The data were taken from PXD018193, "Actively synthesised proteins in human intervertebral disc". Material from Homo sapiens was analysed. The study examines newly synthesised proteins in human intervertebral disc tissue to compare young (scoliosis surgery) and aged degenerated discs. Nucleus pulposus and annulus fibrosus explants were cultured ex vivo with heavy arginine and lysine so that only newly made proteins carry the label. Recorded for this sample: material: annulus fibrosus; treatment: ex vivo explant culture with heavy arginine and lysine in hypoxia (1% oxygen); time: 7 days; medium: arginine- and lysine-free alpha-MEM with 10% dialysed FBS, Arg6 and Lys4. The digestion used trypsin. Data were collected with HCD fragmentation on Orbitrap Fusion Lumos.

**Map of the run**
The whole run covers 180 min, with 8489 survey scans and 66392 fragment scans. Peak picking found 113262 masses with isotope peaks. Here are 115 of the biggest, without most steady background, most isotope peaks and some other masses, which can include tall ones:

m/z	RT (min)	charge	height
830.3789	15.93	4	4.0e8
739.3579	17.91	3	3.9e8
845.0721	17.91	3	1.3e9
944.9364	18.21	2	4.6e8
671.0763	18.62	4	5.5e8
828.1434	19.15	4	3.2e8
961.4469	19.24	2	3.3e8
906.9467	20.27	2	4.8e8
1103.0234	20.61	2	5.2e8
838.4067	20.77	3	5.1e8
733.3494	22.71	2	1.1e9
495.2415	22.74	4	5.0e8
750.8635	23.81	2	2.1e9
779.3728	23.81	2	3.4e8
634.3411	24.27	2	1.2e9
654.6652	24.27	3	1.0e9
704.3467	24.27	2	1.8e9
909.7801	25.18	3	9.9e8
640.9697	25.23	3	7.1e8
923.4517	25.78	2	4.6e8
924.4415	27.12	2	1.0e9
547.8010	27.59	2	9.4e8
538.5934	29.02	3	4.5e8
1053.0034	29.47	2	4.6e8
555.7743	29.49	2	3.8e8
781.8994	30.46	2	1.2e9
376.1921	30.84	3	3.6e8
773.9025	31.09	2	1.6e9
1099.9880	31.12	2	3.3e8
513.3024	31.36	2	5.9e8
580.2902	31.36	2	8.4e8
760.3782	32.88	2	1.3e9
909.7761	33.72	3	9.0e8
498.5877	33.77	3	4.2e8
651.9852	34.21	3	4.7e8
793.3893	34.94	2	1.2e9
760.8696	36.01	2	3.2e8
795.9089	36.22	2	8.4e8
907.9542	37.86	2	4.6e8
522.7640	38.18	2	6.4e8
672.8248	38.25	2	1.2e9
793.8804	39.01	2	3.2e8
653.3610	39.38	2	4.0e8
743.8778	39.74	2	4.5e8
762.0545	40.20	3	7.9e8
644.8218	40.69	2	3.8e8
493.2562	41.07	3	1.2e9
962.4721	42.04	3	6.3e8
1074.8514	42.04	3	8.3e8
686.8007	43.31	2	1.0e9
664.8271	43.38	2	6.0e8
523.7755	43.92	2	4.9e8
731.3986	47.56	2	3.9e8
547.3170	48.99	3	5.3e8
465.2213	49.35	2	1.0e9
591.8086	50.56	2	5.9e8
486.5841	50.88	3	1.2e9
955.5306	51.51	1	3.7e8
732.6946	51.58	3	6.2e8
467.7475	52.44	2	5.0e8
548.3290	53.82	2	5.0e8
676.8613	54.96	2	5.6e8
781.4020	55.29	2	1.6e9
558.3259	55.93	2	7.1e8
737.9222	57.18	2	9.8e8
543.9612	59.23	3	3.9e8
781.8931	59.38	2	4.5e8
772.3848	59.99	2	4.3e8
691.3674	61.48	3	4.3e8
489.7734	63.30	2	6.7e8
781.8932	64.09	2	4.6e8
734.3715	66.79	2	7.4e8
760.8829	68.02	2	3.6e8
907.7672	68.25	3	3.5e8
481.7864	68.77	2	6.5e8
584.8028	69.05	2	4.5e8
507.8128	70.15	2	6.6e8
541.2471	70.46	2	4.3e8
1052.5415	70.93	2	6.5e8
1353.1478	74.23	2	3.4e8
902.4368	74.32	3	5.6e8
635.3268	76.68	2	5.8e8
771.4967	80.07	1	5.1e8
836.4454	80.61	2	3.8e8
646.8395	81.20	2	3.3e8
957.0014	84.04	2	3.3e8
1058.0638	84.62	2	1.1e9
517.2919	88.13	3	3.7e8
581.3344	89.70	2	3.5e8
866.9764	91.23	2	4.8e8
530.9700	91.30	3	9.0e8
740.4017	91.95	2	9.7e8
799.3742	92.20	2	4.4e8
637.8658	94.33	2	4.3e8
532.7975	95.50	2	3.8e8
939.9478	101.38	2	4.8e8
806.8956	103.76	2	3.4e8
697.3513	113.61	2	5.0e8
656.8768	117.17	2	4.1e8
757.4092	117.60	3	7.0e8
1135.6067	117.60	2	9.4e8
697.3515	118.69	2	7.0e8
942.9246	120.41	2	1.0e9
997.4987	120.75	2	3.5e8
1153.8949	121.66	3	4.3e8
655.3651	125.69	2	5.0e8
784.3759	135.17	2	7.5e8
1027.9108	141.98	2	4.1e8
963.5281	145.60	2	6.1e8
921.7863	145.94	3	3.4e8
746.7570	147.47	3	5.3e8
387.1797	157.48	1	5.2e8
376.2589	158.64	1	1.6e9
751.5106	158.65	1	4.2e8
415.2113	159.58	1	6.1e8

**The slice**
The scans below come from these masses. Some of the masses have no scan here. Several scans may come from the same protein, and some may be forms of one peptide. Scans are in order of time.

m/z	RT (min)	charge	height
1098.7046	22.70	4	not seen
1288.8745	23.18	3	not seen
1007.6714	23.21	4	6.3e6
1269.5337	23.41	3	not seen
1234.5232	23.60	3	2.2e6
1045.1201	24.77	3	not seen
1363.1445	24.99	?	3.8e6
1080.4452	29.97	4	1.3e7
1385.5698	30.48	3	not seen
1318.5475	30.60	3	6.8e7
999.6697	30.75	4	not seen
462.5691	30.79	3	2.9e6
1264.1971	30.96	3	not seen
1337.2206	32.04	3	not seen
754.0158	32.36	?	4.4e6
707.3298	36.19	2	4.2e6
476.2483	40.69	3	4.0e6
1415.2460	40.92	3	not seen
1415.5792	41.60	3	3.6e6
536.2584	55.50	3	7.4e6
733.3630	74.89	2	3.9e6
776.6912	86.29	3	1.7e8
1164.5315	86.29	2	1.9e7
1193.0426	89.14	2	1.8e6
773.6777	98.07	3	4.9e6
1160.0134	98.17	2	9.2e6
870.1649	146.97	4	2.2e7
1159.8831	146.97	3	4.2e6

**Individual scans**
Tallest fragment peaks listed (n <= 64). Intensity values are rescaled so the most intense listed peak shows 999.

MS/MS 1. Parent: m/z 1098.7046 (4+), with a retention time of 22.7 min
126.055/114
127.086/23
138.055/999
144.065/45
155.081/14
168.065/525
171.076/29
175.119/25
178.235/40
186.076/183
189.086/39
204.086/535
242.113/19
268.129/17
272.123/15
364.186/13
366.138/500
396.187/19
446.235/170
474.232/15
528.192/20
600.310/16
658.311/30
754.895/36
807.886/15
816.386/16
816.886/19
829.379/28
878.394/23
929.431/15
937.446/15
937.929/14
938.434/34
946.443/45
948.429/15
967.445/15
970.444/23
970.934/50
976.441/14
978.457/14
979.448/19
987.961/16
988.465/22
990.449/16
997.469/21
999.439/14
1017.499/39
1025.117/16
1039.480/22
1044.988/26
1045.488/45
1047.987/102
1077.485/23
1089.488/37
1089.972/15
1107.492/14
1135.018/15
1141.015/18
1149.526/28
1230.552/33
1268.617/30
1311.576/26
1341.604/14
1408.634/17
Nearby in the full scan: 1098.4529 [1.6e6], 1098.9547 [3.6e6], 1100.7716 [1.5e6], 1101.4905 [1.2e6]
Peptide matches:
#1 TVYVHANQTGYPDPSSR, glycosylated (about 2499 Da of glycan, composition uncertain), taking the precursor as the M+1 isotope peak (prob. 0.90)
Peaks accounted for:
* 138.055 = HexNAc fragment
* 204.086 = HexNAc
* 168.065 = HexNAc-2H2O
* 366.138 = HexHexNAc
* 186.076 = HexNAc-H2O
* 446.235 = y4
* 1047.987 = Y1^2
* 144.065 = HexNAc fragment
* 946.443 = Y0^2
* 1089.488 = y10-H2O
* 1230.552 = Y3^2
* 658.311 = y6
* 1149.526 = Y2^2
* 1311.576 = Y4^2
* 175.119 = y1
* 878.394 = y8
* 997.469 = b9-NH3
* 528.192 = Hex2HexNAc
* 979.448 = y9
* 600.310 = b5
* 272.123 = int(PSS)
* 1107.492 = y10
* 364.186 = b3

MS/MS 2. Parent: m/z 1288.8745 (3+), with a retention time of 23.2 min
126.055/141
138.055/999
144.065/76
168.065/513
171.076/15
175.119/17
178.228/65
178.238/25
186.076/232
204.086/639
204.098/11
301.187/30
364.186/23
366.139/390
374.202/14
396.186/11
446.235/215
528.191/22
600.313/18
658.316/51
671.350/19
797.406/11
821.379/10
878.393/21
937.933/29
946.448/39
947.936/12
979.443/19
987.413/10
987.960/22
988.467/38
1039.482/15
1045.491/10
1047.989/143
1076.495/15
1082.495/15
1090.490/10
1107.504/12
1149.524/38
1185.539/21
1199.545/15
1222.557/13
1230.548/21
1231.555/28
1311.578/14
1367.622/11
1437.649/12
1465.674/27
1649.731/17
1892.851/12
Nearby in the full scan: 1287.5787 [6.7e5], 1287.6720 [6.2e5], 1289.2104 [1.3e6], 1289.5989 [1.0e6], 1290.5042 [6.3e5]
Peptide matches:
#1 TVYVHANQTGYPDPSSR with an N-glycan of about 1972 Da, composition not settled, taking the precursor as the M+1 isotope peak (prob. 0.90)
Peaks accounted for:
* 138.055 = HexNAc fragment
* 204.086 = HexNAc
* 168.065 = HexNAc-2H2O
* 366.139 = HexHexNAc
* 186.076 = HexNAc-H2O
* 446.235 = y4
* 1047.989 = Y1^2
* 144.065 = HexNAc fragment
* 658.316 = y6
* 946.448 = Y0^2
* 1149.524 = Y2^2
* 364.186 = b3
* 528.191 = Hex2HexNAc
* 1230.548 = Y3^2
* 878.393 = y8
* 979.443 = y9
* 671.350 = b6
* 600.313 = b5
* 175.119 = y1
* 1311.578 = Y4^2
* 1222.557 = Y2+Fuc^2
* 1107.504 = y10
* 821.379 = y7

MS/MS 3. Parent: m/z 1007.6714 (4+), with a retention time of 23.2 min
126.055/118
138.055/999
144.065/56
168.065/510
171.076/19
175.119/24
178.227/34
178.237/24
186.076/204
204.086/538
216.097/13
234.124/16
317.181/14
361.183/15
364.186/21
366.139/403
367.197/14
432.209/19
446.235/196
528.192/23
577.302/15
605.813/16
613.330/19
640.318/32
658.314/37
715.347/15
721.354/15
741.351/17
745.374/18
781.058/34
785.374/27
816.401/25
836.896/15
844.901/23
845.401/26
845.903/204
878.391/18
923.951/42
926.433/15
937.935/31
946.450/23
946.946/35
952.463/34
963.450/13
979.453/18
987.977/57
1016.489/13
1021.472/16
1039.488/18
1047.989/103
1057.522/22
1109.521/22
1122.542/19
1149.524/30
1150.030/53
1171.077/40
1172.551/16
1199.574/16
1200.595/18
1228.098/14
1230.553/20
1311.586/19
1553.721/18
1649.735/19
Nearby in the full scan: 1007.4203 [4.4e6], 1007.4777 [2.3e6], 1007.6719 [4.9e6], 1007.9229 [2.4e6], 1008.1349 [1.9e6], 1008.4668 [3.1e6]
Peptide matches:
#1 TVYVHANQTGYPDPSSR carrying about 2134 Da of N-glycan of unsettled composition, taking the precursor as the M+2 isotope peak (prob. 0.90)
Peaks accounted for:
* 138.055 = HexNAc fragment
* 204.086 = HexNAc
* 168.065 = HexNAc-2H2O
* 366.139 = HexHexNAc
* 186.076 = HexNAc-H2O
* 446.235 = y4
* 1047.989 = Y1^2
* 144.065 = HexNAc fragment
* 1150.030 = Y2^2+i
* 658.314 = y6
* 946.946 = Y0^2+i
* 1149.524 = Y2^2
* 175.119 = y1
* 528.192 = Hex2HexNAc
* 946.450 = Y0^2
* 364.186 = b3
* 1230.553 = Y3^2
* 1311.586 = Y4^2
* 878.391 = y8
* 979.453 = y9

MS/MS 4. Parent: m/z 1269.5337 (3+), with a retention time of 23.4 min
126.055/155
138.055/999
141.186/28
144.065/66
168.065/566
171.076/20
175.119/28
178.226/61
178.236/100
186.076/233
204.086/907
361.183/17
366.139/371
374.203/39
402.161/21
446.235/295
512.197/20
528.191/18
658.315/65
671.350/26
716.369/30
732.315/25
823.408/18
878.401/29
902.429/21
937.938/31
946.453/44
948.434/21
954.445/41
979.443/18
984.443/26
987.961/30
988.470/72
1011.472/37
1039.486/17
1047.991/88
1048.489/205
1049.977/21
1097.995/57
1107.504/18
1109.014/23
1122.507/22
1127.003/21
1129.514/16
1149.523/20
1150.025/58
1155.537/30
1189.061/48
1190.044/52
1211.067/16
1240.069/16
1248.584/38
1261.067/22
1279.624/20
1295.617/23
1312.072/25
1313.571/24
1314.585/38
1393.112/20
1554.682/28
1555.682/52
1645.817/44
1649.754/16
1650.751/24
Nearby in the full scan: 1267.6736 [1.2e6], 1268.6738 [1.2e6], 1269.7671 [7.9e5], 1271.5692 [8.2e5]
Peptide matches:
#1 TVYVHANQTGYPDPSSR plus an N-glycan near 1915 Da; its composition is open (prob. 0.90)
Peaks accounted for:
* 138.055 = HexNAc fragment
* 204.086 = HexNAc
* 168.065 = HexNAc-2H2O
* 366.139 = HexHexNAc
* 446.235 = y4
* 186.076 = HexNAc-H2O
* 1048.489 = Y1^2+i
* 1047.991 = Y1^2
* 144.065 = HexNAc fragment
* 658.315 = y6
* 946.453 = Y0^2
* 878.401 = y8
* 175.119 = y1
* 671.350 = b6
* 512.197 = HexHexNAcFuc
* 1149.523 = Y2^2
* 979.443 = y9
* 528.191 = Hex2HexNAc
* 1107.504 = y10

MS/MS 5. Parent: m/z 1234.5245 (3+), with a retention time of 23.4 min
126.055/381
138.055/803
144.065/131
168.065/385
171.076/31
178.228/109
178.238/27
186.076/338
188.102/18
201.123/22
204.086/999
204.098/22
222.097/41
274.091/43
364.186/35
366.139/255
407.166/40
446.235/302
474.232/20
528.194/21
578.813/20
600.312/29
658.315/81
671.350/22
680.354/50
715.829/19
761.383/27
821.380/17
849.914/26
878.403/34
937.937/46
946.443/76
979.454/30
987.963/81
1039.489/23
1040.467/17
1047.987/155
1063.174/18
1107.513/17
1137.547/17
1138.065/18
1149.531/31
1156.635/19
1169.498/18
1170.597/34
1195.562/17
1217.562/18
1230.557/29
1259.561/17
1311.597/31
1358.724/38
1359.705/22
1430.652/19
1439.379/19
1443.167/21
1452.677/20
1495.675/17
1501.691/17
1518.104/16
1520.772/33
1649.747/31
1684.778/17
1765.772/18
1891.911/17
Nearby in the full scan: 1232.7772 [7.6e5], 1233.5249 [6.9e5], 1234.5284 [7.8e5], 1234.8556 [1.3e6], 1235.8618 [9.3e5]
Peptide matches:
#1 TVYVHANQTGYPDPSSR plus an N-glycan near 1810 Da; its composition is open (prob. 0.90)
Peaks accounted for:
* 204.086 = HexNAc
* 138.055 = HexNAc fragment
* 168.065 = HexNAc-2H2O
* 186.076 = HexNAc-H2O
* 446.235 = y4
* 366.139 = HexHexNAc
* 1047.987 = Y1^2
* 144.065 = HexNAc fragment
* 658.315 = y6
* 946.443 = Y0^2
* 364.186 = b3
* 878.403 = y8
* 1311.597 = Y4^2
* 1149.531 = Y2^2
* 979.454 = y9
* 600.312 = b5
* 1230.557 = Y3^2
* 671.350 = b6
* 201.123 = b2
* 528.194 = Hex2HexNAc
* 1217.562 = b11-NH3
* 1891.911 = Y0
* 1107.513 = y10
* 821.380 = y7

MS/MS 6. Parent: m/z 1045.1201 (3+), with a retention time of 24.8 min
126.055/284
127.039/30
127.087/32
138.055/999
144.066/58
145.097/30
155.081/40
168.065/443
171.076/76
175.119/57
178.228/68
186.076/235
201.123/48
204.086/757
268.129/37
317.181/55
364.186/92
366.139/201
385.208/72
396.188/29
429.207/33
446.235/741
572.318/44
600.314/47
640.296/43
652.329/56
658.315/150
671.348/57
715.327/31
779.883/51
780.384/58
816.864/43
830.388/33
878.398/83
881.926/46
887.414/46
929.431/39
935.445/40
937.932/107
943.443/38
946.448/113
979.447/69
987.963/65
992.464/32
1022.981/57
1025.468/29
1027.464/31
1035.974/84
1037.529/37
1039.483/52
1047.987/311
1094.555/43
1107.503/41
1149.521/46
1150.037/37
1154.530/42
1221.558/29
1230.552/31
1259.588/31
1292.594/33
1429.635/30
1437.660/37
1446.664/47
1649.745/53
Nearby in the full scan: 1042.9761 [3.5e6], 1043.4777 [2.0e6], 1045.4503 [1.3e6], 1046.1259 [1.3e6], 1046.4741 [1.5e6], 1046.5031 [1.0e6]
Peptide matches:
#1 TVYVHANQTGYPDPSSR with an N-glycan of about 1241 Da, composition not settled (prob. 0.90)
Peaks accounted for:
* 138.055 = HexNAc fragment
* 204.086 = HexNAc
* 446.235 = y4
* 168.065 = HexNAc-2H2O
* 1047.987 = Y1^2
* 186.076 = HexNAc-H2O
* 366.139 = HexHexNAc
* 658.315 = y6
* 946.448 = Y0^2
* 364.186 = b3
* 878.398 = y8
* 979.447 = y9
* 144.066 = HexNAc fragment
* 175.119 = y1
* 671.348 = b6
* 201.123 = b2
* 1446.664 = b13
* 600.314 = b5
* 887.414 = y16-NH3^2
* 1149.521 = Y2^2
* 572.318 = a5
* 1107.503 = y10
* 1292.594 = y12
* 429.207 = y4-NH3
* 1230.552 = Y3^2
* 715.327 = y13^2
* 1429.635 = y13
* 1221.558 = y11

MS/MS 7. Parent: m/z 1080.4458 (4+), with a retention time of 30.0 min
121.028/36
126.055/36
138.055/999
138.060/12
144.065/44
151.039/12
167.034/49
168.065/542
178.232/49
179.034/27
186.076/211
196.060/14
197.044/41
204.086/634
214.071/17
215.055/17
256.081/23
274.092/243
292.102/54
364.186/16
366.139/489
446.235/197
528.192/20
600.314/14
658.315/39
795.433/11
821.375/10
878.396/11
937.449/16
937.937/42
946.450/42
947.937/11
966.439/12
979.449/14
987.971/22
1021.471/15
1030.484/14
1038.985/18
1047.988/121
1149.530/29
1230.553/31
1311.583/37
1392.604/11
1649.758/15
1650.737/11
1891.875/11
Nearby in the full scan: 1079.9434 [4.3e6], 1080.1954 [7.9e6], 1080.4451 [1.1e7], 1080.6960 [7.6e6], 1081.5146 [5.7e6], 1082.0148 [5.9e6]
Peptide matches:
#1 TVYVHANQTGYPDPSSR plus an N-glycan near 2426 Da; its composition is open, taking the precursor as the M+1 isotope peak (prob. 0.90)
Peaks accounted for:
* 138.055 = HexNAc fragment
* 204.086 = HexNAc
* 168.065 = HexNAc-2H2O
* 366.139 = HexHexNAc
* 186.076 = HexNAc-H2O
* 446.235 = y4
* 1047.988 = Y1^2
* 144.065 = HexNAc fragment
* 946.450 = Y0^2
* 658.315 = y6
* 1311.583 = Y4^2
* 1230.553 = Y3^2
* 1149.530 = Y2^2
* 528.192 = Hex2HexNAc
* 364.186 = b3
* 600.314 = b5
* 979.449 = y9
* 878.396 = y8
* 1891.875 = Y0
* 1392.604 = Y5^2
* 821.375 = y7

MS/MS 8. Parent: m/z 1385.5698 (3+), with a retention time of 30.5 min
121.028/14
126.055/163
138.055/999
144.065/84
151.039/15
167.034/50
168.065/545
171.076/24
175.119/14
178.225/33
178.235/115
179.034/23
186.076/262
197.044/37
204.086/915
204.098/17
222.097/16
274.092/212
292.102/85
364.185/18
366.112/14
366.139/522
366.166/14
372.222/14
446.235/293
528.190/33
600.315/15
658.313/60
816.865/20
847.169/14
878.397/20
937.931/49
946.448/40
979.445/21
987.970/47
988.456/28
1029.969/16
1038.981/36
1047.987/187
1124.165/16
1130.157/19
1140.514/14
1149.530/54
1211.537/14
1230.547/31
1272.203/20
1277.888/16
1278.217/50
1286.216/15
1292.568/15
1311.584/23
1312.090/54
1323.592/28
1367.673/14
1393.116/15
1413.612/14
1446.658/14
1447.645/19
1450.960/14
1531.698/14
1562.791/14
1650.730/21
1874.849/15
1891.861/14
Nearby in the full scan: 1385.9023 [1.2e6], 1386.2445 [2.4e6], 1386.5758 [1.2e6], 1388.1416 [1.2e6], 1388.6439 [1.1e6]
Peptide matches:
#1 TVYVHANQTGYPDPSSR plus an N-glycan near 2263 Da; its composition is open (prob. 0.90)
Peaks accounted for:
* 138.055 = HexNAc fragment
* 204.086 = HexNAc
* 168.065 = HexNAc-2H2O
* 366.139 = HexHexNAc
* 446.235 = y4
* 186.076 = HexNAc-H2O
* 274.092 = NeuAc-H2O
* 1047.987 = Y1^2
* 292.102 = NeuAc
* 144.065 = HexNAc fragment
* 658.313 = y6
* 1312.090 = Y4^2+i
* 1149.530 = Y2^2
* 946.448 = Y0^2
* 528.190 = Hex2HexNAc
* 1230.547 = Y3^2
* 1311.584 = Y4^2
* 979.445 = y9
* 878.397 = y8
* 364.185 = b3
* 600.315 = b5
* 1446.658 = b13
* 175.119 = y1

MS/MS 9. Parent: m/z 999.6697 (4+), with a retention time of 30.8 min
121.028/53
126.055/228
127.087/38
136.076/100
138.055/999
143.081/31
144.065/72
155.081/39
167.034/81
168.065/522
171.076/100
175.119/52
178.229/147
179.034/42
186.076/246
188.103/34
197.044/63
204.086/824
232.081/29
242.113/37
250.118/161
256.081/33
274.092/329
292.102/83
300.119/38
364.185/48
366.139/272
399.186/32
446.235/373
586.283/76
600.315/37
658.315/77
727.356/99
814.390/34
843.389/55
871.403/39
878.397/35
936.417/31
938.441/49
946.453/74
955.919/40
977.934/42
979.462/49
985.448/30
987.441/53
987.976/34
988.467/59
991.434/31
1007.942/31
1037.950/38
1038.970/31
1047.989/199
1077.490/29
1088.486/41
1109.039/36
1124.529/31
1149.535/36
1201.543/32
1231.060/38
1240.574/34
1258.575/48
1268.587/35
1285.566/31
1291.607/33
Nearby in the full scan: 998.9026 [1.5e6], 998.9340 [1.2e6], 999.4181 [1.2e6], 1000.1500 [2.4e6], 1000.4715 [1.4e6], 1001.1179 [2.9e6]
Peptide matches:
#1 TVYVHANQTGYPDPSSR with an N-glycan of about 2102 Da, composition not settled, taking the precursor as the M+2 isotope peak (prob. 0.90)
Peaks accounted for:
* 138.055 = HexNAc fragment
* 204.086 = HexNAc
* 168.065 = HexNAc-2H2O
* 446.235 = y4
* 366.139 = HexHexNAc
* 186.076 = HexNAc-H2O
* 1047.989 = Y1^2
* 136.076 = Imm-Y
* 658.315 = y6
* 946.453 = Y0^2
* 144.065 = HexNAc fragment
* 175.119 = y1
* 364.185 = b3
* 300.119 = int(DPS)
* 600.315 = b5
* 1149.535 = Y2^2
* 878.397 = y8

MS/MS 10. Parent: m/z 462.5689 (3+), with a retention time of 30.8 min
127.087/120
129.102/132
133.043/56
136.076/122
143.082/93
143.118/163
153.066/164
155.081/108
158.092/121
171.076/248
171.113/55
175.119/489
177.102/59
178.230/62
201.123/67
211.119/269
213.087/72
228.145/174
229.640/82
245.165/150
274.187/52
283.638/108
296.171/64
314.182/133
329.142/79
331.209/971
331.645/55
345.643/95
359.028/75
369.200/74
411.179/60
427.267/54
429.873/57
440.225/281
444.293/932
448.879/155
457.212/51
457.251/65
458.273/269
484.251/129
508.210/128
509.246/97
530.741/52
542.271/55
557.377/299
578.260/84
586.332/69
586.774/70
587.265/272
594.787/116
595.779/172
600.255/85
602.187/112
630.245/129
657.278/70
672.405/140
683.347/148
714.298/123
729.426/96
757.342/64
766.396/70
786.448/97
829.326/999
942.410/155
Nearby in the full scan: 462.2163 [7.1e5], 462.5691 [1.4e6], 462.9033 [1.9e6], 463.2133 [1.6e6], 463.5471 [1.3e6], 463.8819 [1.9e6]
Peptide matches:
#1 ARPN(deam)C(cam)GGN(deam)LLGVR (prob. 0.98)
Peaks accounted for:
* 829.326 = b8
* 331.209 = y3
* 444.293 = y4
* 175.119 = y1
* 557.377 = y5
* 440.225 = b4
* 211.119 = b2-NH3
* 228.145 = b2
* 143.118 = int(LG-CO)
* 942.410 = b9
* 672.405 = y6
* 314.182 = y3-NH3
* 714.298 = b7
* 158.092 = y1-NH3
* 602.187 = int(PN(deam)C(cam)GGN(deam))
* 786.448 = y8
* 729.426 = y7
* 600.255 = b5
* 329.142 = b6^2
* 213.087 = int(PN(deam))
* 657.278 = b6
* 133.043 = Imm-C(cam)
* 171.113 = int(LG)
* 427.267 = y4-NH3
* 274.187 = y2

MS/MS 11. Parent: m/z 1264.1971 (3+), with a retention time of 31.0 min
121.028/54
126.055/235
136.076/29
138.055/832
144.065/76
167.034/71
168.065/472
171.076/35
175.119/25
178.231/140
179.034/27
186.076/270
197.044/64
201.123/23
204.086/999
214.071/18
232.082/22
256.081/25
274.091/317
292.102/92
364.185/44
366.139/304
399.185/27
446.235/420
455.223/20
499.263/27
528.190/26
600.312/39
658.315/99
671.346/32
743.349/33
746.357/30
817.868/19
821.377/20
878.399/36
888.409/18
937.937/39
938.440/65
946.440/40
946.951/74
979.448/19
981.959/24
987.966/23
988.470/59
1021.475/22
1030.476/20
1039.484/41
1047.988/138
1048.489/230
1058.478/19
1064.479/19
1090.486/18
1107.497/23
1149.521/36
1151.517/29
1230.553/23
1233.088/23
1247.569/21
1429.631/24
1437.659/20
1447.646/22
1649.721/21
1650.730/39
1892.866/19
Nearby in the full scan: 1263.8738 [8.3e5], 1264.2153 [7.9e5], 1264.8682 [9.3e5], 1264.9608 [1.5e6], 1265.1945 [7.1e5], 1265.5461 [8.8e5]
Peptide matches:
#1 TVYVHANQTGYPDPSSR, glycosylated (about 1899 Da of glycan, composition uncertain) (prob. 0.90)
Peaks accounted for:
* 204.086 = HexNAc
* 138.055 = HexNAc fragment
* 168.065 = HexNAc-2H2O
* 446.235 = y4
* 366.139 = HexHexNAc
* 186.076 = HexNAc-H2O
* 1048.489 = Y1^2+i
* 1047.988 = Y1^2
* 658.315 = y6
* 144.065 = HexNAc fragment
* 364.185 = b3
* 946.440 = Y0^2
* 600.312 = b5
* 878.399 = y8
* 1149.521 = Y2^2
* 671.346 = b6
* 136.076 = Imm-Y
* 499.263 = int(VYVH)
* 528.190 = Hex2HexNAc
* 175.119 = y1
* 1429.631 = y13
* 1107.497 = y10
* 201.123 = b2
* 1230.553 = Y3^2
* 821.377 = y7
* 979.448 = y9
* 1090.486 = y10-NH3

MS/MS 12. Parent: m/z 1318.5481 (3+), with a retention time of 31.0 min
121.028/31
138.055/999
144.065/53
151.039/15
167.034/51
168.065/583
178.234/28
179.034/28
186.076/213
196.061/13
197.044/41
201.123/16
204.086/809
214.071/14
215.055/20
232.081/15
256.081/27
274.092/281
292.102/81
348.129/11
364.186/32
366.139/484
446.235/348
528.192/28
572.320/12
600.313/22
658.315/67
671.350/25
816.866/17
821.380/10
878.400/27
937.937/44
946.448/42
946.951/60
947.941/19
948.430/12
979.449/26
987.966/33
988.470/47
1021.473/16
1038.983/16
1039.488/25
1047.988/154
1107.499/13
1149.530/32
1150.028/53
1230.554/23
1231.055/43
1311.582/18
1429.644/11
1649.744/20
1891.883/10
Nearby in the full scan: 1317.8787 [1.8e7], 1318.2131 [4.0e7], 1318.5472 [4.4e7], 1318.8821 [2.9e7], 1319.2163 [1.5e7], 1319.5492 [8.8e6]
Peptide matches:
#1 TVYVHANQTGYPDPSSR plus an N-glycan near 2061 Da; its composition is open, taking the precursor as the M+1 isotope peak (prob. 0.90)
Peaks accounted for:
* 138.055 = HexNAc fragment
* 204.086 = HexNAc
* 168.065 = HexNAc-2H2O
* 366.139 = HexHexNAc
* 446.235 = y4
* 186.076 = HexNAc-H2O
* 1047.988 = Y1^2
* 658.315 = y6
* 946.951 = Y0^2+i
* 144.065 = HexNAc fragment
* 1150.028 = Y2^2+i
* 1231.055 = Y3^2+i
* 946.448 = Y0^2
* 364.186 = b3
* 1149.530 = Y2^2
* 528.192 = Hex2HexNAc
* 878.400 = y8
* 979.449 = y9
* 671.350 = b6
* 1230.554 = Y3^2
* 600.313 = b5
* 1311.582 = Y4^2
* 201.123 = b2
* 1107.499 = y10
* 572.320 = a5
* 1429.644 = y13
* 821.380 = y7
* 1891.883 = Y0

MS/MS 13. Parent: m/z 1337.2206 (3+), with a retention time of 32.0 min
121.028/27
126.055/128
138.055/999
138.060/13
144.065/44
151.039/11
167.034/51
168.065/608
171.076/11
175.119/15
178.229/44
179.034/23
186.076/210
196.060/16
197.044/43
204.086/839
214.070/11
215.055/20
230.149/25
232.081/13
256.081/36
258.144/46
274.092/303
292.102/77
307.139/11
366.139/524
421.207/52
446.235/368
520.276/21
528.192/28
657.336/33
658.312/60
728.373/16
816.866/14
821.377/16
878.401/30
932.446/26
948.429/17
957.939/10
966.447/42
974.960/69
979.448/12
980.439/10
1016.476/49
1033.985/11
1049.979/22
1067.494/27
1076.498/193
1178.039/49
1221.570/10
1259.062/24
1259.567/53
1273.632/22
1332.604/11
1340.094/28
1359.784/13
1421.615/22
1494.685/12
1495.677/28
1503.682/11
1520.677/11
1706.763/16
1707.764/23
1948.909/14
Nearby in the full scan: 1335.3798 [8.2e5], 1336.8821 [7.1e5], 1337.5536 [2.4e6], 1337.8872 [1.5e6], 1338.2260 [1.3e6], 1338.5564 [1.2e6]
Peptide matches: none found

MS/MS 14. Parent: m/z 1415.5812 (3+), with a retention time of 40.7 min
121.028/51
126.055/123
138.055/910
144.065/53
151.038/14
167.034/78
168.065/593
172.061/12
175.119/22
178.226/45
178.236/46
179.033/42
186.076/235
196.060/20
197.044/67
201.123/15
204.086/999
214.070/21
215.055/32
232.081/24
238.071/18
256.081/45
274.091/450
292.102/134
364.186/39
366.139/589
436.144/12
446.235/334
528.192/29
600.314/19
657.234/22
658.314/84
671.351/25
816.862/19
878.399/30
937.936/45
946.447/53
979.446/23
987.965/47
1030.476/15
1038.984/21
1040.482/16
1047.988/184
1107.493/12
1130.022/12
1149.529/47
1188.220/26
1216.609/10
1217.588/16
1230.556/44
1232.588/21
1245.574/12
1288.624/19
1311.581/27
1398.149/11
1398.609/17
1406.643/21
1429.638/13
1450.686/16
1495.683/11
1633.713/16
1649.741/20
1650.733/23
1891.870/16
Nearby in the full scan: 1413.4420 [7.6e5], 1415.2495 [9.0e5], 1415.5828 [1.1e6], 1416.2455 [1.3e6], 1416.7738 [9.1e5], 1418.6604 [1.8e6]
Peptide matches:
#1 TVYVHANQTGYPDPSSR, glycosylated (about 2353 Da of glycan, composition uncertain) (prob. 0.90)
Peaks accounted for:
* 204.086 = HexNAc
* 138.055 = HexNAc fragment
* 168.065 = HexNAc-2H2O
* 366.139 = HexHexNAc
* 446.235 = y4
* 186.076 = HexNAc-H2O
* 1047.988 = Y1^2
* 658.314 = y6
* 946.447 = Y0^2
* 144.065 = HexNAc fragment
* 1149.529 = Y2^2
* 1230.556 = Y3^2
* 364.186 = b3
* 878.399 = y8
* 528.192 = Hex2HexNAc
* 1311.581 = Y4^2
* 671.351 = b6
* 979.446 = y9
* 175.119 = y1
* 600.314 = b5
* 201.123 = b2
* 1429.638 = y13

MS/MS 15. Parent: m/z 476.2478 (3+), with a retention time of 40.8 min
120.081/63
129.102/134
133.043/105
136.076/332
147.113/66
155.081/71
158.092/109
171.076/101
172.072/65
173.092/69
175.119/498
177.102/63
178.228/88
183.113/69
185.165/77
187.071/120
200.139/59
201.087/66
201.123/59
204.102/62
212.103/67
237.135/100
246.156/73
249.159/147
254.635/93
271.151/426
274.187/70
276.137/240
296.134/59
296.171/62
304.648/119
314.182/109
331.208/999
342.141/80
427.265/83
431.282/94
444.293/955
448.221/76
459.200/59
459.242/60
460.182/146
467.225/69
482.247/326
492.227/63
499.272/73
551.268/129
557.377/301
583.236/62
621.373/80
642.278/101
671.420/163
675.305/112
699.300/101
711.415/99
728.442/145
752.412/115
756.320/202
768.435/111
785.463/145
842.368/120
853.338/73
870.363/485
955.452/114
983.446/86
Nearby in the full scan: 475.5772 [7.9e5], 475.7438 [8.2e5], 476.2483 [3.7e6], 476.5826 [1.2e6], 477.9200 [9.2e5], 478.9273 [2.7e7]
Relative to scan 10, the neutral mass is about 41.04 Da heavier. Recurring here: that scan's y1, y2, y3, y4 and y5. Moved by the same mass: that scan's b8 to 870.363, b9 to 983.446.
Peptide matches:
#1 (carb)-ARPNC(cam)GGNLLGVR (prob. 0.85)
Peaks accounted for:
* 331.208 = y3
* 444.293 = y4
* 175.119 = y1
* 870.363 = b8
* 271.151 = b2
* 482.247 = b4
* 557.377 = y5
* 756.320 = b7
* 671.420 = y6
* 785.463 = y8
* 728.442 = y7
* 842.368 = a8
* 955.452 = a9
* 768.435 = y8-NH3
* 158.092 = y1-NH3
* 314.182 = y3-NH3
* 133.043 = Imm-C(cam)
* 699.300 = b6
* 642.278 = b5
* 711.415 = y7-NH3
* 983.446 = b9
* 427.265 = y4-NH3
* 853.338 = b8-NH3
* 274.187 = y2
* 212.103 = int(PN)
* 172.072 = int(GN)
* 492.227 = b9^2

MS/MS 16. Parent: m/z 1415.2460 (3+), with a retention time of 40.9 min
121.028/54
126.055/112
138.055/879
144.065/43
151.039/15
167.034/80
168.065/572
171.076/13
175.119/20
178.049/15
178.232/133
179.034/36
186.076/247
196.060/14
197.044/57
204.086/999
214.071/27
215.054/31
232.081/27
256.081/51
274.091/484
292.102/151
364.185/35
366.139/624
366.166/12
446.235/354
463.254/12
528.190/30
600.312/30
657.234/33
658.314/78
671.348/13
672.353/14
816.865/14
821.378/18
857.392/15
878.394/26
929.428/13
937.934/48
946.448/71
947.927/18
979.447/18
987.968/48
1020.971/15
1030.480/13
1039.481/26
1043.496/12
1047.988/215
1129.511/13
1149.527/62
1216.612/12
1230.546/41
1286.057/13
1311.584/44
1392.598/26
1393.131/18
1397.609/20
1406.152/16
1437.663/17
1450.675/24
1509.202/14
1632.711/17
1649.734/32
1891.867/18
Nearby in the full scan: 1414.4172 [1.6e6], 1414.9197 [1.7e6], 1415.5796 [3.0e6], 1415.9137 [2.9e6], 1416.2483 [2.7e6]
Peptide matches:
#1 TVYVHANQTGYPDPSSR plus an N-glycan near 2352 Da; its composition is open (prob. 0.90)
Peaks accounted for:
* 204.086 = HexNAc
* 138.055 = HexNAc fragment
* 366.139 = HexHexNAc
* 168.065 = HexNAc-2H2O
* 274.091 = NeuAc-H2O
* 446.235 = y4
* 186.076 = HexNAc-H2O
* 1047.988 = Y1^2
* 292.102 = NeuAc
* 658.314 = y6
* 946.448 = Y0^2
* 1149.527 = Y2^2
* 1311.584 = Y4^2
* 144.065 = HexNAc fragment
* 1230.546 = Y3^2
* 364.185 = b3
* 657.234 = HexHexNAcNeuAc
* 600.312 = b5
* 528.190 = Hex2HexNAc
* 878.394 = y8
* 1392.598 = Y5^2
* 175.119 = y1
* 979.447 = y9
* 821.378 = y7
* 671.348 = b6
* 463.254 = b4

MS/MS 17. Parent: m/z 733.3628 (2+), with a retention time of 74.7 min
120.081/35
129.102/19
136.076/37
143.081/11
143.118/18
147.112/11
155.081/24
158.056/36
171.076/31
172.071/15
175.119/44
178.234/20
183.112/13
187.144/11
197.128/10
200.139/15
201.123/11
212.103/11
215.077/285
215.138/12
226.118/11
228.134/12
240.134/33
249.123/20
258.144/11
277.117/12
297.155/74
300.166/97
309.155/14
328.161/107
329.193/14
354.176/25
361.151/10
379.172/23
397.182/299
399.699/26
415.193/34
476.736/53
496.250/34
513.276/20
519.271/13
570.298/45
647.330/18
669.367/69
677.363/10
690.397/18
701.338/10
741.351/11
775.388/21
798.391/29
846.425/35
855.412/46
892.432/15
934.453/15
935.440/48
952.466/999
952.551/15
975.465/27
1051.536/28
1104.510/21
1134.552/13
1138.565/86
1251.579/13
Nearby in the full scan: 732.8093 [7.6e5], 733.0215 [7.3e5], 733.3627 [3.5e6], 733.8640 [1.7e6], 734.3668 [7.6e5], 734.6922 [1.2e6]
Peptide matches:
#1 LTFEEAQQAC(cam)LR (prob. 0.90)
Peaks accounted for:
* 175.119 = y1
* 846.425 = y7
* 120.081 = Imm-F
* 975.465 = y8
* 775.388 = y6
* 1104.510 = y9
* 647.330 = y5
* 519.271 = y4
* 1251.579 = y10
* 215.138 = b2
* 187.144 = a2
* 197.128 = b2-H2O

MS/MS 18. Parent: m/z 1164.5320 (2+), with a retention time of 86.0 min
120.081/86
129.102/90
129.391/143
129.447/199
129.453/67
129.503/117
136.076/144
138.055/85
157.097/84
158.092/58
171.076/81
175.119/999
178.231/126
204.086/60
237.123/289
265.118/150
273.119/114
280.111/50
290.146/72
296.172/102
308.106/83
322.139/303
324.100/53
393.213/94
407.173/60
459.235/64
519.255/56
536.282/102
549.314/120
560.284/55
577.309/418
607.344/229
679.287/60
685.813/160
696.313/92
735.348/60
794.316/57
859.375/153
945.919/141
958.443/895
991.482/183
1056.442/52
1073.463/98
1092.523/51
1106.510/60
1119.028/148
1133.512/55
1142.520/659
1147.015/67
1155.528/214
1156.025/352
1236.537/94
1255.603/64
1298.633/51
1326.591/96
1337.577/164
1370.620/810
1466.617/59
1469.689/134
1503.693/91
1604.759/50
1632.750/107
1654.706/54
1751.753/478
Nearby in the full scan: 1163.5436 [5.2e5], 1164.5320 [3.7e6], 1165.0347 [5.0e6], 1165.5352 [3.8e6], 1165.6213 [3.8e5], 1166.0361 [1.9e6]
Peptide matches:
#1 TYGVRPSTETYDVYC(cam)FVDR (prob. 0.99)
Peaks accounted for:
* 175.119 = y1
* 958.443 = y7
* 1370.620 = b12
* 1751.753 = y14
* 577.309 = b5
* 1156.025 = precursor-NH3^2
* 322.139 = b3
* 237.123 = a2
* 1155.528 = precursor-H2O^2
* 991.482 = b9
* 1337.577 = y10
* 685.813 = b12^2
* 859.375 = y6
* 265.118 = b2
* 136.076 = Imm-Y
* 945.919 = y15-NH3^2
* 1469.689 = b13
* 549.314 = a5
* 273.119 = y2-NH3
* 1632.750 = b14
* 536.282 = y4
* 1073.463 = y8
* 1236.537 = y9
* 696.313 = y5
* 129.102 = int(GV-CO)
* 120.081 = Imm-F
* 157.097 = int(GV)
* 308.106 = int(C(cam)F)
* 290.146 = y2
* 1255.603 = b11
* 679.287 = y5-NH3
* 735.348 = b13^2
* 407.173 = int(C(cam)FV)
* 1466.617 = y11
* 158.092 = y1-NH3
* 519.255 = y4-NH3
* 560.284 = b5-NH3
* 1654.706 = y13
* 324.100 = int(YC(cam))
* 1056.442 = y8-NH3
* 1092.523 = b10
* 1604.759 = a14
* 280.111 = int(C(cam)F-CO)

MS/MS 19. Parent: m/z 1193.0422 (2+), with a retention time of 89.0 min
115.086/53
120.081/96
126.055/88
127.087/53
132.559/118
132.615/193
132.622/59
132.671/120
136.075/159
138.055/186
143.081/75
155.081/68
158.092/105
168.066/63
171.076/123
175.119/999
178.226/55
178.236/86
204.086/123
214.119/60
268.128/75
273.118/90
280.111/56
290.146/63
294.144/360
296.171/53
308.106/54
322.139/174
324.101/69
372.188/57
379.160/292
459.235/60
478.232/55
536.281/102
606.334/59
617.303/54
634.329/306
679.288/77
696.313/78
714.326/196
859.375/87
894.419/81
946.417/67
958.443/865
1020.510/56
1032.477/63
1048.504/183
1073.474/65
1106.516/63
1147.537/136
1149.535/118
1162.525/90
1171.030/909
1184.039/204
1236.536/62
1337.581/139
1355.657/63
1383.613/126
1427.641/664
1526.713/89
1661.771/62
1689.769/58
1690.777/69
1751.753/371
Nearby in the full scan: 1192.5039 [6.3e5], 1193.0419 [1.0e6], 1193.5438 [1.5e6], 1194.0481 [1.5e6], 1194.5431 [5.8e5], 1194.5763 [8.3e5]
Compared with scan 18, the neutral mass is about 57.02 Da heavier. Recurring here: scan 18's y4, y5, y6, y7, y8, y9, y10 and y14. Moved by the same mass: scan 18's b2 to 322.139, b3 to 379.160, b5 to 634.329, b9 to 1048.504, b12 to 1427.641.
Peptide matches:
#1 (cam)-TYGVRPSTETYDVYC(cam)FVDR (prob. 0.75)
Peaks accounted for:
* 175.119 = y1
* 958.443 = y7
* 1427.641 = b12
* 1751.753 = y14
* 294.144 = a2
* 634.329 = b5
* 379.160 = b3
* 1184.039 = precursor-H2O^2
* 714.326 = b12^2
* 1048.504 = b9
* 322.139 = b2
* 136.075 = Imm-Y
* 1337.581 = y10
* 158.092 = y1-NH3
* 536.281 = y4
* 120.081 = Imm-F
* 273.118 = y2-NH3
* 1526.713 = b13
* 859.375 = y6
* 696.313 = y5
* 679.288 = y5-NH3
* 1690.777 = b14+i
* 324.101 = int(YC(cam))
* 1073.474 = y8
* 1032.477 = y17^2
* 290.146 = y2
* 1661.771 = a14
* 1236.536 = y9
* 606.334 = a5
* 1689.769 = b14
* 372.188 = y3-NH3
* 280.111 = int(C(cam)F-CO)
* 1020.510 = a9
* 478.232 = b4
* 308.106 = int(C(cam)F)
* 617.303 = b5-NH3

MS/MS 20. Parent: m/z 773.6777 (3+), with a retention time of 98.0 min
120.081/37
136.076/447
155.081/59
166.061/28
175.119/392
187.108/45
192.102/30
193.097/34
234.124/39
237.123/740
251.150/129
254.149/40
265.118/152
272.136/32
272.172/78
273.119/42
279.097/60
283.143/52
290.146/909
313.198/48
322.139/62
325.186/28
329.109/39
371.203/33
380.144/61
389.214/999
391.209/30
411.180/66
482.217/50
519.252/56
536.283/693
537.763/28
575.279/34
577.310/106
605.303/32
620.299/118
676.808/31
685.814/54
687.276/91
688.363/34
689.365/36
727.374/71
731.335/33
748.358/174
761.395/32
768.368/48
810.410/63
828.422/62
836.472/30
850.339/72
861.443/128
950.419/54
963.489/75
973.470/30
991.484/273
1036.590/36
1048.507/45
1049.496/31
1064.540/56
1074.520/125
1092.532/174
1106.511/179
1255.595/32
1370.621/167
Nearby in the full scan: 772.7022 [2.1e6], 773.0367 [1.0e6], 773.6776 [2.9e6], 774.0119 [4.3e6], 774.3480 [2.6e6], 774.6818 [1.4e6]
Compared with scan 18, this peptide measures about 9.04 Da lighter. The peaks in common include scan 18's b9, b10, b11, b12, b12^2, y1, y2 and y4. Moved by the same mass: that scan's y5 to 687.276, y6 to 850.339.
Peptide matches:
#1 TYGVRPSTETYDVYC(triox)FVDR (prob. 0.90)
Peaks accounted for:
* 389.214 = y3
* 290.146 = y2
* 237.123 = a2
* 536.283 = y4
* 136.076 = Imm-Y
* 175.119 = y1
* 991.484 = b9
* 1092.532 = b10
* 1370.621 = b12
* 265.118 = b2
* 1074.520 = b10-H2O
* 577.310 = b5
* 687.276 = y5
* 963.489 = a9
* 850.339 = y6
* 322.139 = b3
* 380.144 = int(TYD)
* 279.097 = int(YD)
* 1064.540 = a10
* 519.252 = y4-NH3
* 685.814 = b12^2
* 313.198 = int(GVR)
* 273.119 = y2-NH3
* 120.081 = Imm-F
* 371.203 = y3-H2O
* 761.395 = b7
* 1255.595 = b11
* 272.136 = y2-H2O
* 676.808 = b12-H2O^2
* 973.470 = b9-H2O
* 537.763 = b10-H2O^2

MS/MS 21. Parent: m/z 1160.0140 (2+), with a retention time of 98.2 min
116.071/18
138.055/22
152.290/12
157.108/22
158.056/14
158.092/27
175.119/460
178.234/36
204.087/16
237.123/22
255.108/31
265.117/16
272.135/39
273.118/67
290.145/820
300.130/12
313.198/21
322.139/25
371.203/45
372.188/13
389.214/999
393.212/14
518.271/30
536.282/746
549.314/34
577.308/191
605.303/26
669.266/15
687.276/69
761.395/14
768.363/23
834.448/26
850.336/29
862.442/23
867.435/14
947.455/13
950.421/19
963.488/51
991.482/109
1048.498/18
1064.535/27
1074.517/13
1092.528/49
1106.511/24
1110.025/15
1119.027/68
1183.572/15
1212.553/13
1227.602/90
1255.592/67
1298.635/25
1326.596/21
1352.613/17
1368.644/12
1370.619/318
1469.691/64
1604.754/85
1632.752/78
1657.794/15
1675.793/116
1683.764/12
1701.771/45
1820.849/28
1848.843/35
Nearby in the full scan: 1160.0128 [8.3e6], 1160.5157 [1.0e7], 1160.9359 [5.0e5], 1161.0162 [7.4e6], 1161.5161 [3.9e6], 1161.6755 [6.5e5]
Same neutral mass as scan 20, at another charge and at about the same time. The peaks in common include that scan's b11, b12, y1, y2, y3, y4, y5 and y6.
Peptide matches:
#1 TYGVRPSTETYDVYC(triox)FVDR (prob. 0.90)
Peaks accounted for:
* 389.214 = y3
* 290.145 = y2
* 536.282 = y4
* 175.119 = y1
* 1370.619 = b12
* 577.308 = b5
* 991.482 = b9
* 1227.602 = a11
* 1604.754 = a14
* 1632.752 = b14
* 687.276 = y5
* 1255.592 = b11
* 273.118 = y2-NH3
* 1469.691 = b13
* 963.488 = a9
* 1092.528 = b10
* 371.203 = y3-H2O
* 272.135 = y2-H2O
* 549.314 = a5
* 518.271 = y4-H2O
* 850.336 = y6
* 158.092 = y1-NH3
* 1064.535 = a10
* 834.448 = a8
* 322.139 = b3
* 862.442 = b8
* 237.123 = a2
* 157.108 = y1-H2O
* 313.198 = int(GVR)
* 1352.613 = b12-H2O
* 265.117 = b2
* 669.266 = y5-H2O
* 761.395 = b7
* 1074.517 = b10-H2O
* 372.188 = y3-NH3

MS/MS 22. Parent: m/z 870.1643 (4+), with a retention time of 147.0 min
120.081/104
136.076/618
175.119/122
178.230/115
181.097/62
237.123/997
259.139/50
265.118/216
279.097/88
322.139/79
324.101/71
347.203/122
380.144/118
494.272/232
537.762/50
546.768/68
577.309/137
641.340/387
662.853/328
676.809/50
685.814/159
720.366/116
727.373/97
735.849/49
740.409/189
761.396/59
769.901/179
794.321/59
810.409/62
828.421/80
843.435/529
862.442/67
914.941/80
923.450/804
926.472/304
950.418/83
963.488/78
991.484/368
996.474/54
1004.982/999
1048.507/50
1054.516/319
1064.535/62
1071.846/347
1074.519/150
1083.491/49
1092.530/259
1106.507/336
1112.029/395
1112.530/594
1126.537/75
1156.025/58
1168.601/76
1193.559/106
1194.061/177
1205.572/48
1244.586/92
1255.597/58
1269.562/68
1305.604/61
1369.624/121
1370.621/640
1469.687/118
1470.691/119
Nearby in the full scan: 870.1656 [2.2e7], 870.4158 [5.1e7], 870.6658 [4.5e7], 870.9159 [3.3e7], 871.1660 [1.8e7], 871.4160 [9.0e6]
Relative to scan 18, this peptide measures about 1149.58 Da heavier. The peaks in common include that scan's b5, b9, b10, b11, b12, b12^2, b13 and y1.
Peptide matches:
#1 TYGVRPSTETYDVYC(cam)FVDRLEGEVFFATR (prob. 0.99)
Peaks accounted for:
* 1004.982 = y16^2
* 237.123 = a2
* 923.450 = y15^2
* 1370.621 = b12
* 136.076 = Imm-Y
* 1112.530 = y18^2+i
* 843.435 = y14^2
* 1112.029 = y18^2
* 641.340 = y5
* 991.484 = b9
* 1071.846 = y27^3
* 662.853 = y11^2
* 1054.516 = y17^2
* 926.472 = y8
* 1092.530 = b10
* 494.272 = y4
* 265.118 = b2
* 740.409 = y6
* 769.901 = y13^2
* 1194.061 = y19^2+i
* 685.814 = b12^2
* 1074.519 = b10-H2O
* 577.309 = b5
* 175.119 = y1
* 347.203 = y3
* 1369.624 = b23^2
* 1470.691 = b13+i
* 1469.687 = b13
* 380.144 = int(TYD)
* 720.366 = y12^2
* 1193.559 = y19^2
* 120.081 = Imm-F
* 279.097 = int(YD)
* 914.941 = y15-NH3^2
* 322.139 = b3
* 963.488 = a9
* 1168.601 = y10
* 324.101 = int(YC(cam))
* 546.768 = b10^2
* 862.442 = b8
* 1064.535 = a10
* 761.396 = b7
* 1255.597 = b11
* 996.474 = y16-NH3^2
* 676.809 = b12-H2O^2
* 537.762 = b10-H2O^2
* 259.139 = y2-NH3

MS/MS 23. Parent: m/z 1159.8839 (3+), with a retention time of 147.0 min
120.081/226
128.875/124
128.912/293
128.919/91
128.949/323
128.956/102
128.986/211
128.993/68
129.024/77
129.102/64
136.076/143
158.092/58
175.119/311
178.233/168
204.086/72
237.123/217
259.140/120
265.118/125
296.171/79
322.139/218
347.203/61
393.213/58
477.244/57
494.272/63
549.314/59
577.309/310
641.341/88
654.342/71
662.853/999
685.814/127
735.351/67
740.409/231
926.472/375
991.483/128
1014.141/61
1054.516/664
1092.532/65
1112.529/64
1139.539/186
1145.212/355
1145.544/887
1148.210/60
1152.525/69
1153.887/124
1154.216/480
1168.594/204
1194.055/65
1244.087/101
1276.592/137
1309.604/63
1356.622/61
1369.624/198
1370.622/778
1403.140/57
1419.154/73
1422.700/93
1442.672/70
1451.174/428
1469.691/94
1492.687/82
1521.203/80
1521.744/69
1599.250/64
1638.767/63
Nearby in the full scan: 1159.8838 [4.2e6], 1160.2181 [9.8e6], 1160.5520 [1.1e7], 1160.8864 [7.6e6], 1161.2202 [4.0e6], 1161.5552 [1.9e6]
Same neutral mass as scan 22, at another charge and at about the same time. The peaks in common include scan 22's y3, y4, y5, y6, y8, y10, y11^2 and y17^2.
Peptide matches:
#1 TYGVRPSTETYDVYC(cam)FVDRLEGEVFFATR (prob. 0.99)
Peaks accounted for:
* 662.853 = y11^2
* 1370.622 = b12
* 1054.516 = y17^2
* 1154.216 = precursor-NH3^3
* 1451.174 = y24^2
* 926.472 = y8
* 175.119 = y1
* 577.309 = b5
* 740.409 = y6
* 120.081 = Imm-F
* 322.139 = b3
* 237.123 = a2
* 1168.594 = y10
* 1369.624 = b23^2
* 136.076 = Imm-Y
* 1276.592 = b21^2
* 991.483 = b9
* 685.814 = b12^2
* 265.118 = b2
* 1153.887 = precursor-H2O^3
* 259.140 = y2-NH3
* 1244.087 = y20^2
* 1469.691 = b13
* 1422.700 = y12-NH3
* 641.341 = y5
* 1492.687 = b25^2
* 1419.154 = b24^2
* 654.342 = y11-NH3^2
* 1442.672 = y24-NH3^2
* 735.351 = b13^2
* 1092.532 = b10
* 494.272 = y4
* 347.203 = y3
* 549.314 = a5
* 158.092 = y1-NH3
* 477.244 = y4-NH3

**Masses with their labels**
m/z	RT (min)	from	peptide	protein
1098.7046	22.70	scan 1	TVYVHANQTGYPDPSSR plus an N-glycan near 2499 Da; its composition is open, taking the precursor as the M+1 isotope peak	ACAN
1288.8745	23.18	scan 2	TVYVHANQTGYPDPSSR plus an N-glycan near 1972 Da; its composition is open, taking the precursor as the M+1 isotope peak	ACAN
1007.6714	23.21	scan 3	TVYVHANQTGYPDPSSR carrying about 2134 Da of N-glycan of unsettled composition, taking the precursor as the M+2 isotope peak	ACAN
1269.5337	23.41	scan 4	TVYVHANQTGYPDPSSR with an N-glycan of about 1915 Da, composition not settled	ACAN
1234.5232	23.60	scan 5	TVYVHANQTGYPDPSSR carrying about 1810 Da of N-glycan of unsettled composition	ACAN
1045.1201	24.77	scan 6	TVYVHANQTGYPDPSSR plus an N-glycan near 1241 Da; its composition is open	ACAN
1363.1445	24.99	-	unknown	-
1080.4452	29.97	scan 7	TVYVHANQTGYPDPSSR plus an N-glycan near 2426 Da; its composition is open, taking the precursor as the M+1 isotope peak	ACAN
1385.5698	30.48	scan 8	TVYVHANQTGYPDPSSR, glycosylated (about 2263 Da of glycan, composition uncertain)	ACAN
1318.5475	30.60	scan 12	TVYVHANQTGYPDPSSR with an N-glycan of about 2061 Da, composition not settled, taking the precursor as the M+1 isotope peak	ACAN
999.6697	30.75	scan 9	TVYVHANQTGYPDPSSR carrying about 2102 Da of N-glycan of unsettled composition, taking the precursor as the M+2 isotope peak	ACAN
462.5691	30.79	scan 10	ARPN(deam)C(cam)GGN(deam)LLGVR	ACAN
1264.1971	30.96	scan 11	TVYVHANQTGYPDPSSR carrying about 1899 Da of N-glycan of unsettled composition	ACAN
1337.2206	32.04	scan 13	unknown	-
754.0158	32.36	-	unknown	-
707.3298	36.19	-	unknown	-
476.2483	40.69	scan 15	(carb)-ARPNC(cam)GGNLLGVR	ACAN
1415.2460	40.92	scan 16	TVYVHANQTGYPDPSSR with an N-glycan of about 2352 Da, composition not settled	ACAN
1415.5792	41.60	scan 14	TVYVHANQTGYPDPSSR plus an N-glycan near 2353 Da; its composition is open	ACAN
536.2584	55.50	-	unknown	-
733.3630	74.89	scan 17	LTFEEAQQAC(cam)LR	ACAN
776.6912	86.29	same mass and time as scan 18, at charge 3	TYGVRPSTETYDVYC(cam)FVDR	ACAN
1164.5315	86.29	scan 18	TYGVRPSTETYDVYC(cam)FVDR	ACAN
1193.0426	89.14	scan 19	(cam)-TYGVRPSTETYDVYC(cam)FVDR (uncertain)	ACAN, if the peptide is right
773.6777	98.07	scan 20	TYGVRPSTETYDVYC(triox)FVDR	ACAN
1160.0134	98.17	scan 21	TYGVRPSTETYDVYC(triox)FVDR	ACAN
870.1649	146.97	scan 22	TYGVRPSTETYDVYC(cam)FVDRLEGEVFFATR	ACAN
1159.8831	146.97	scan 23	TYGVRPSTETYDVYC(cam)FVDRLEGEVFFATR	ACAN

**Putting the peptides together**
- Scans 1, 2, 3, 4, 5, 6, 7, 8, 9, 10, 11, 12, 14, 15, 16, 17, 18, 20, 21, 22 and 23: 5 peptides of Aggrecan core protein (ACAN, P16112). These scans cover residues 314-343, 491-502 and 557-585 of its 2530 residues. Scan 19 may belong here too.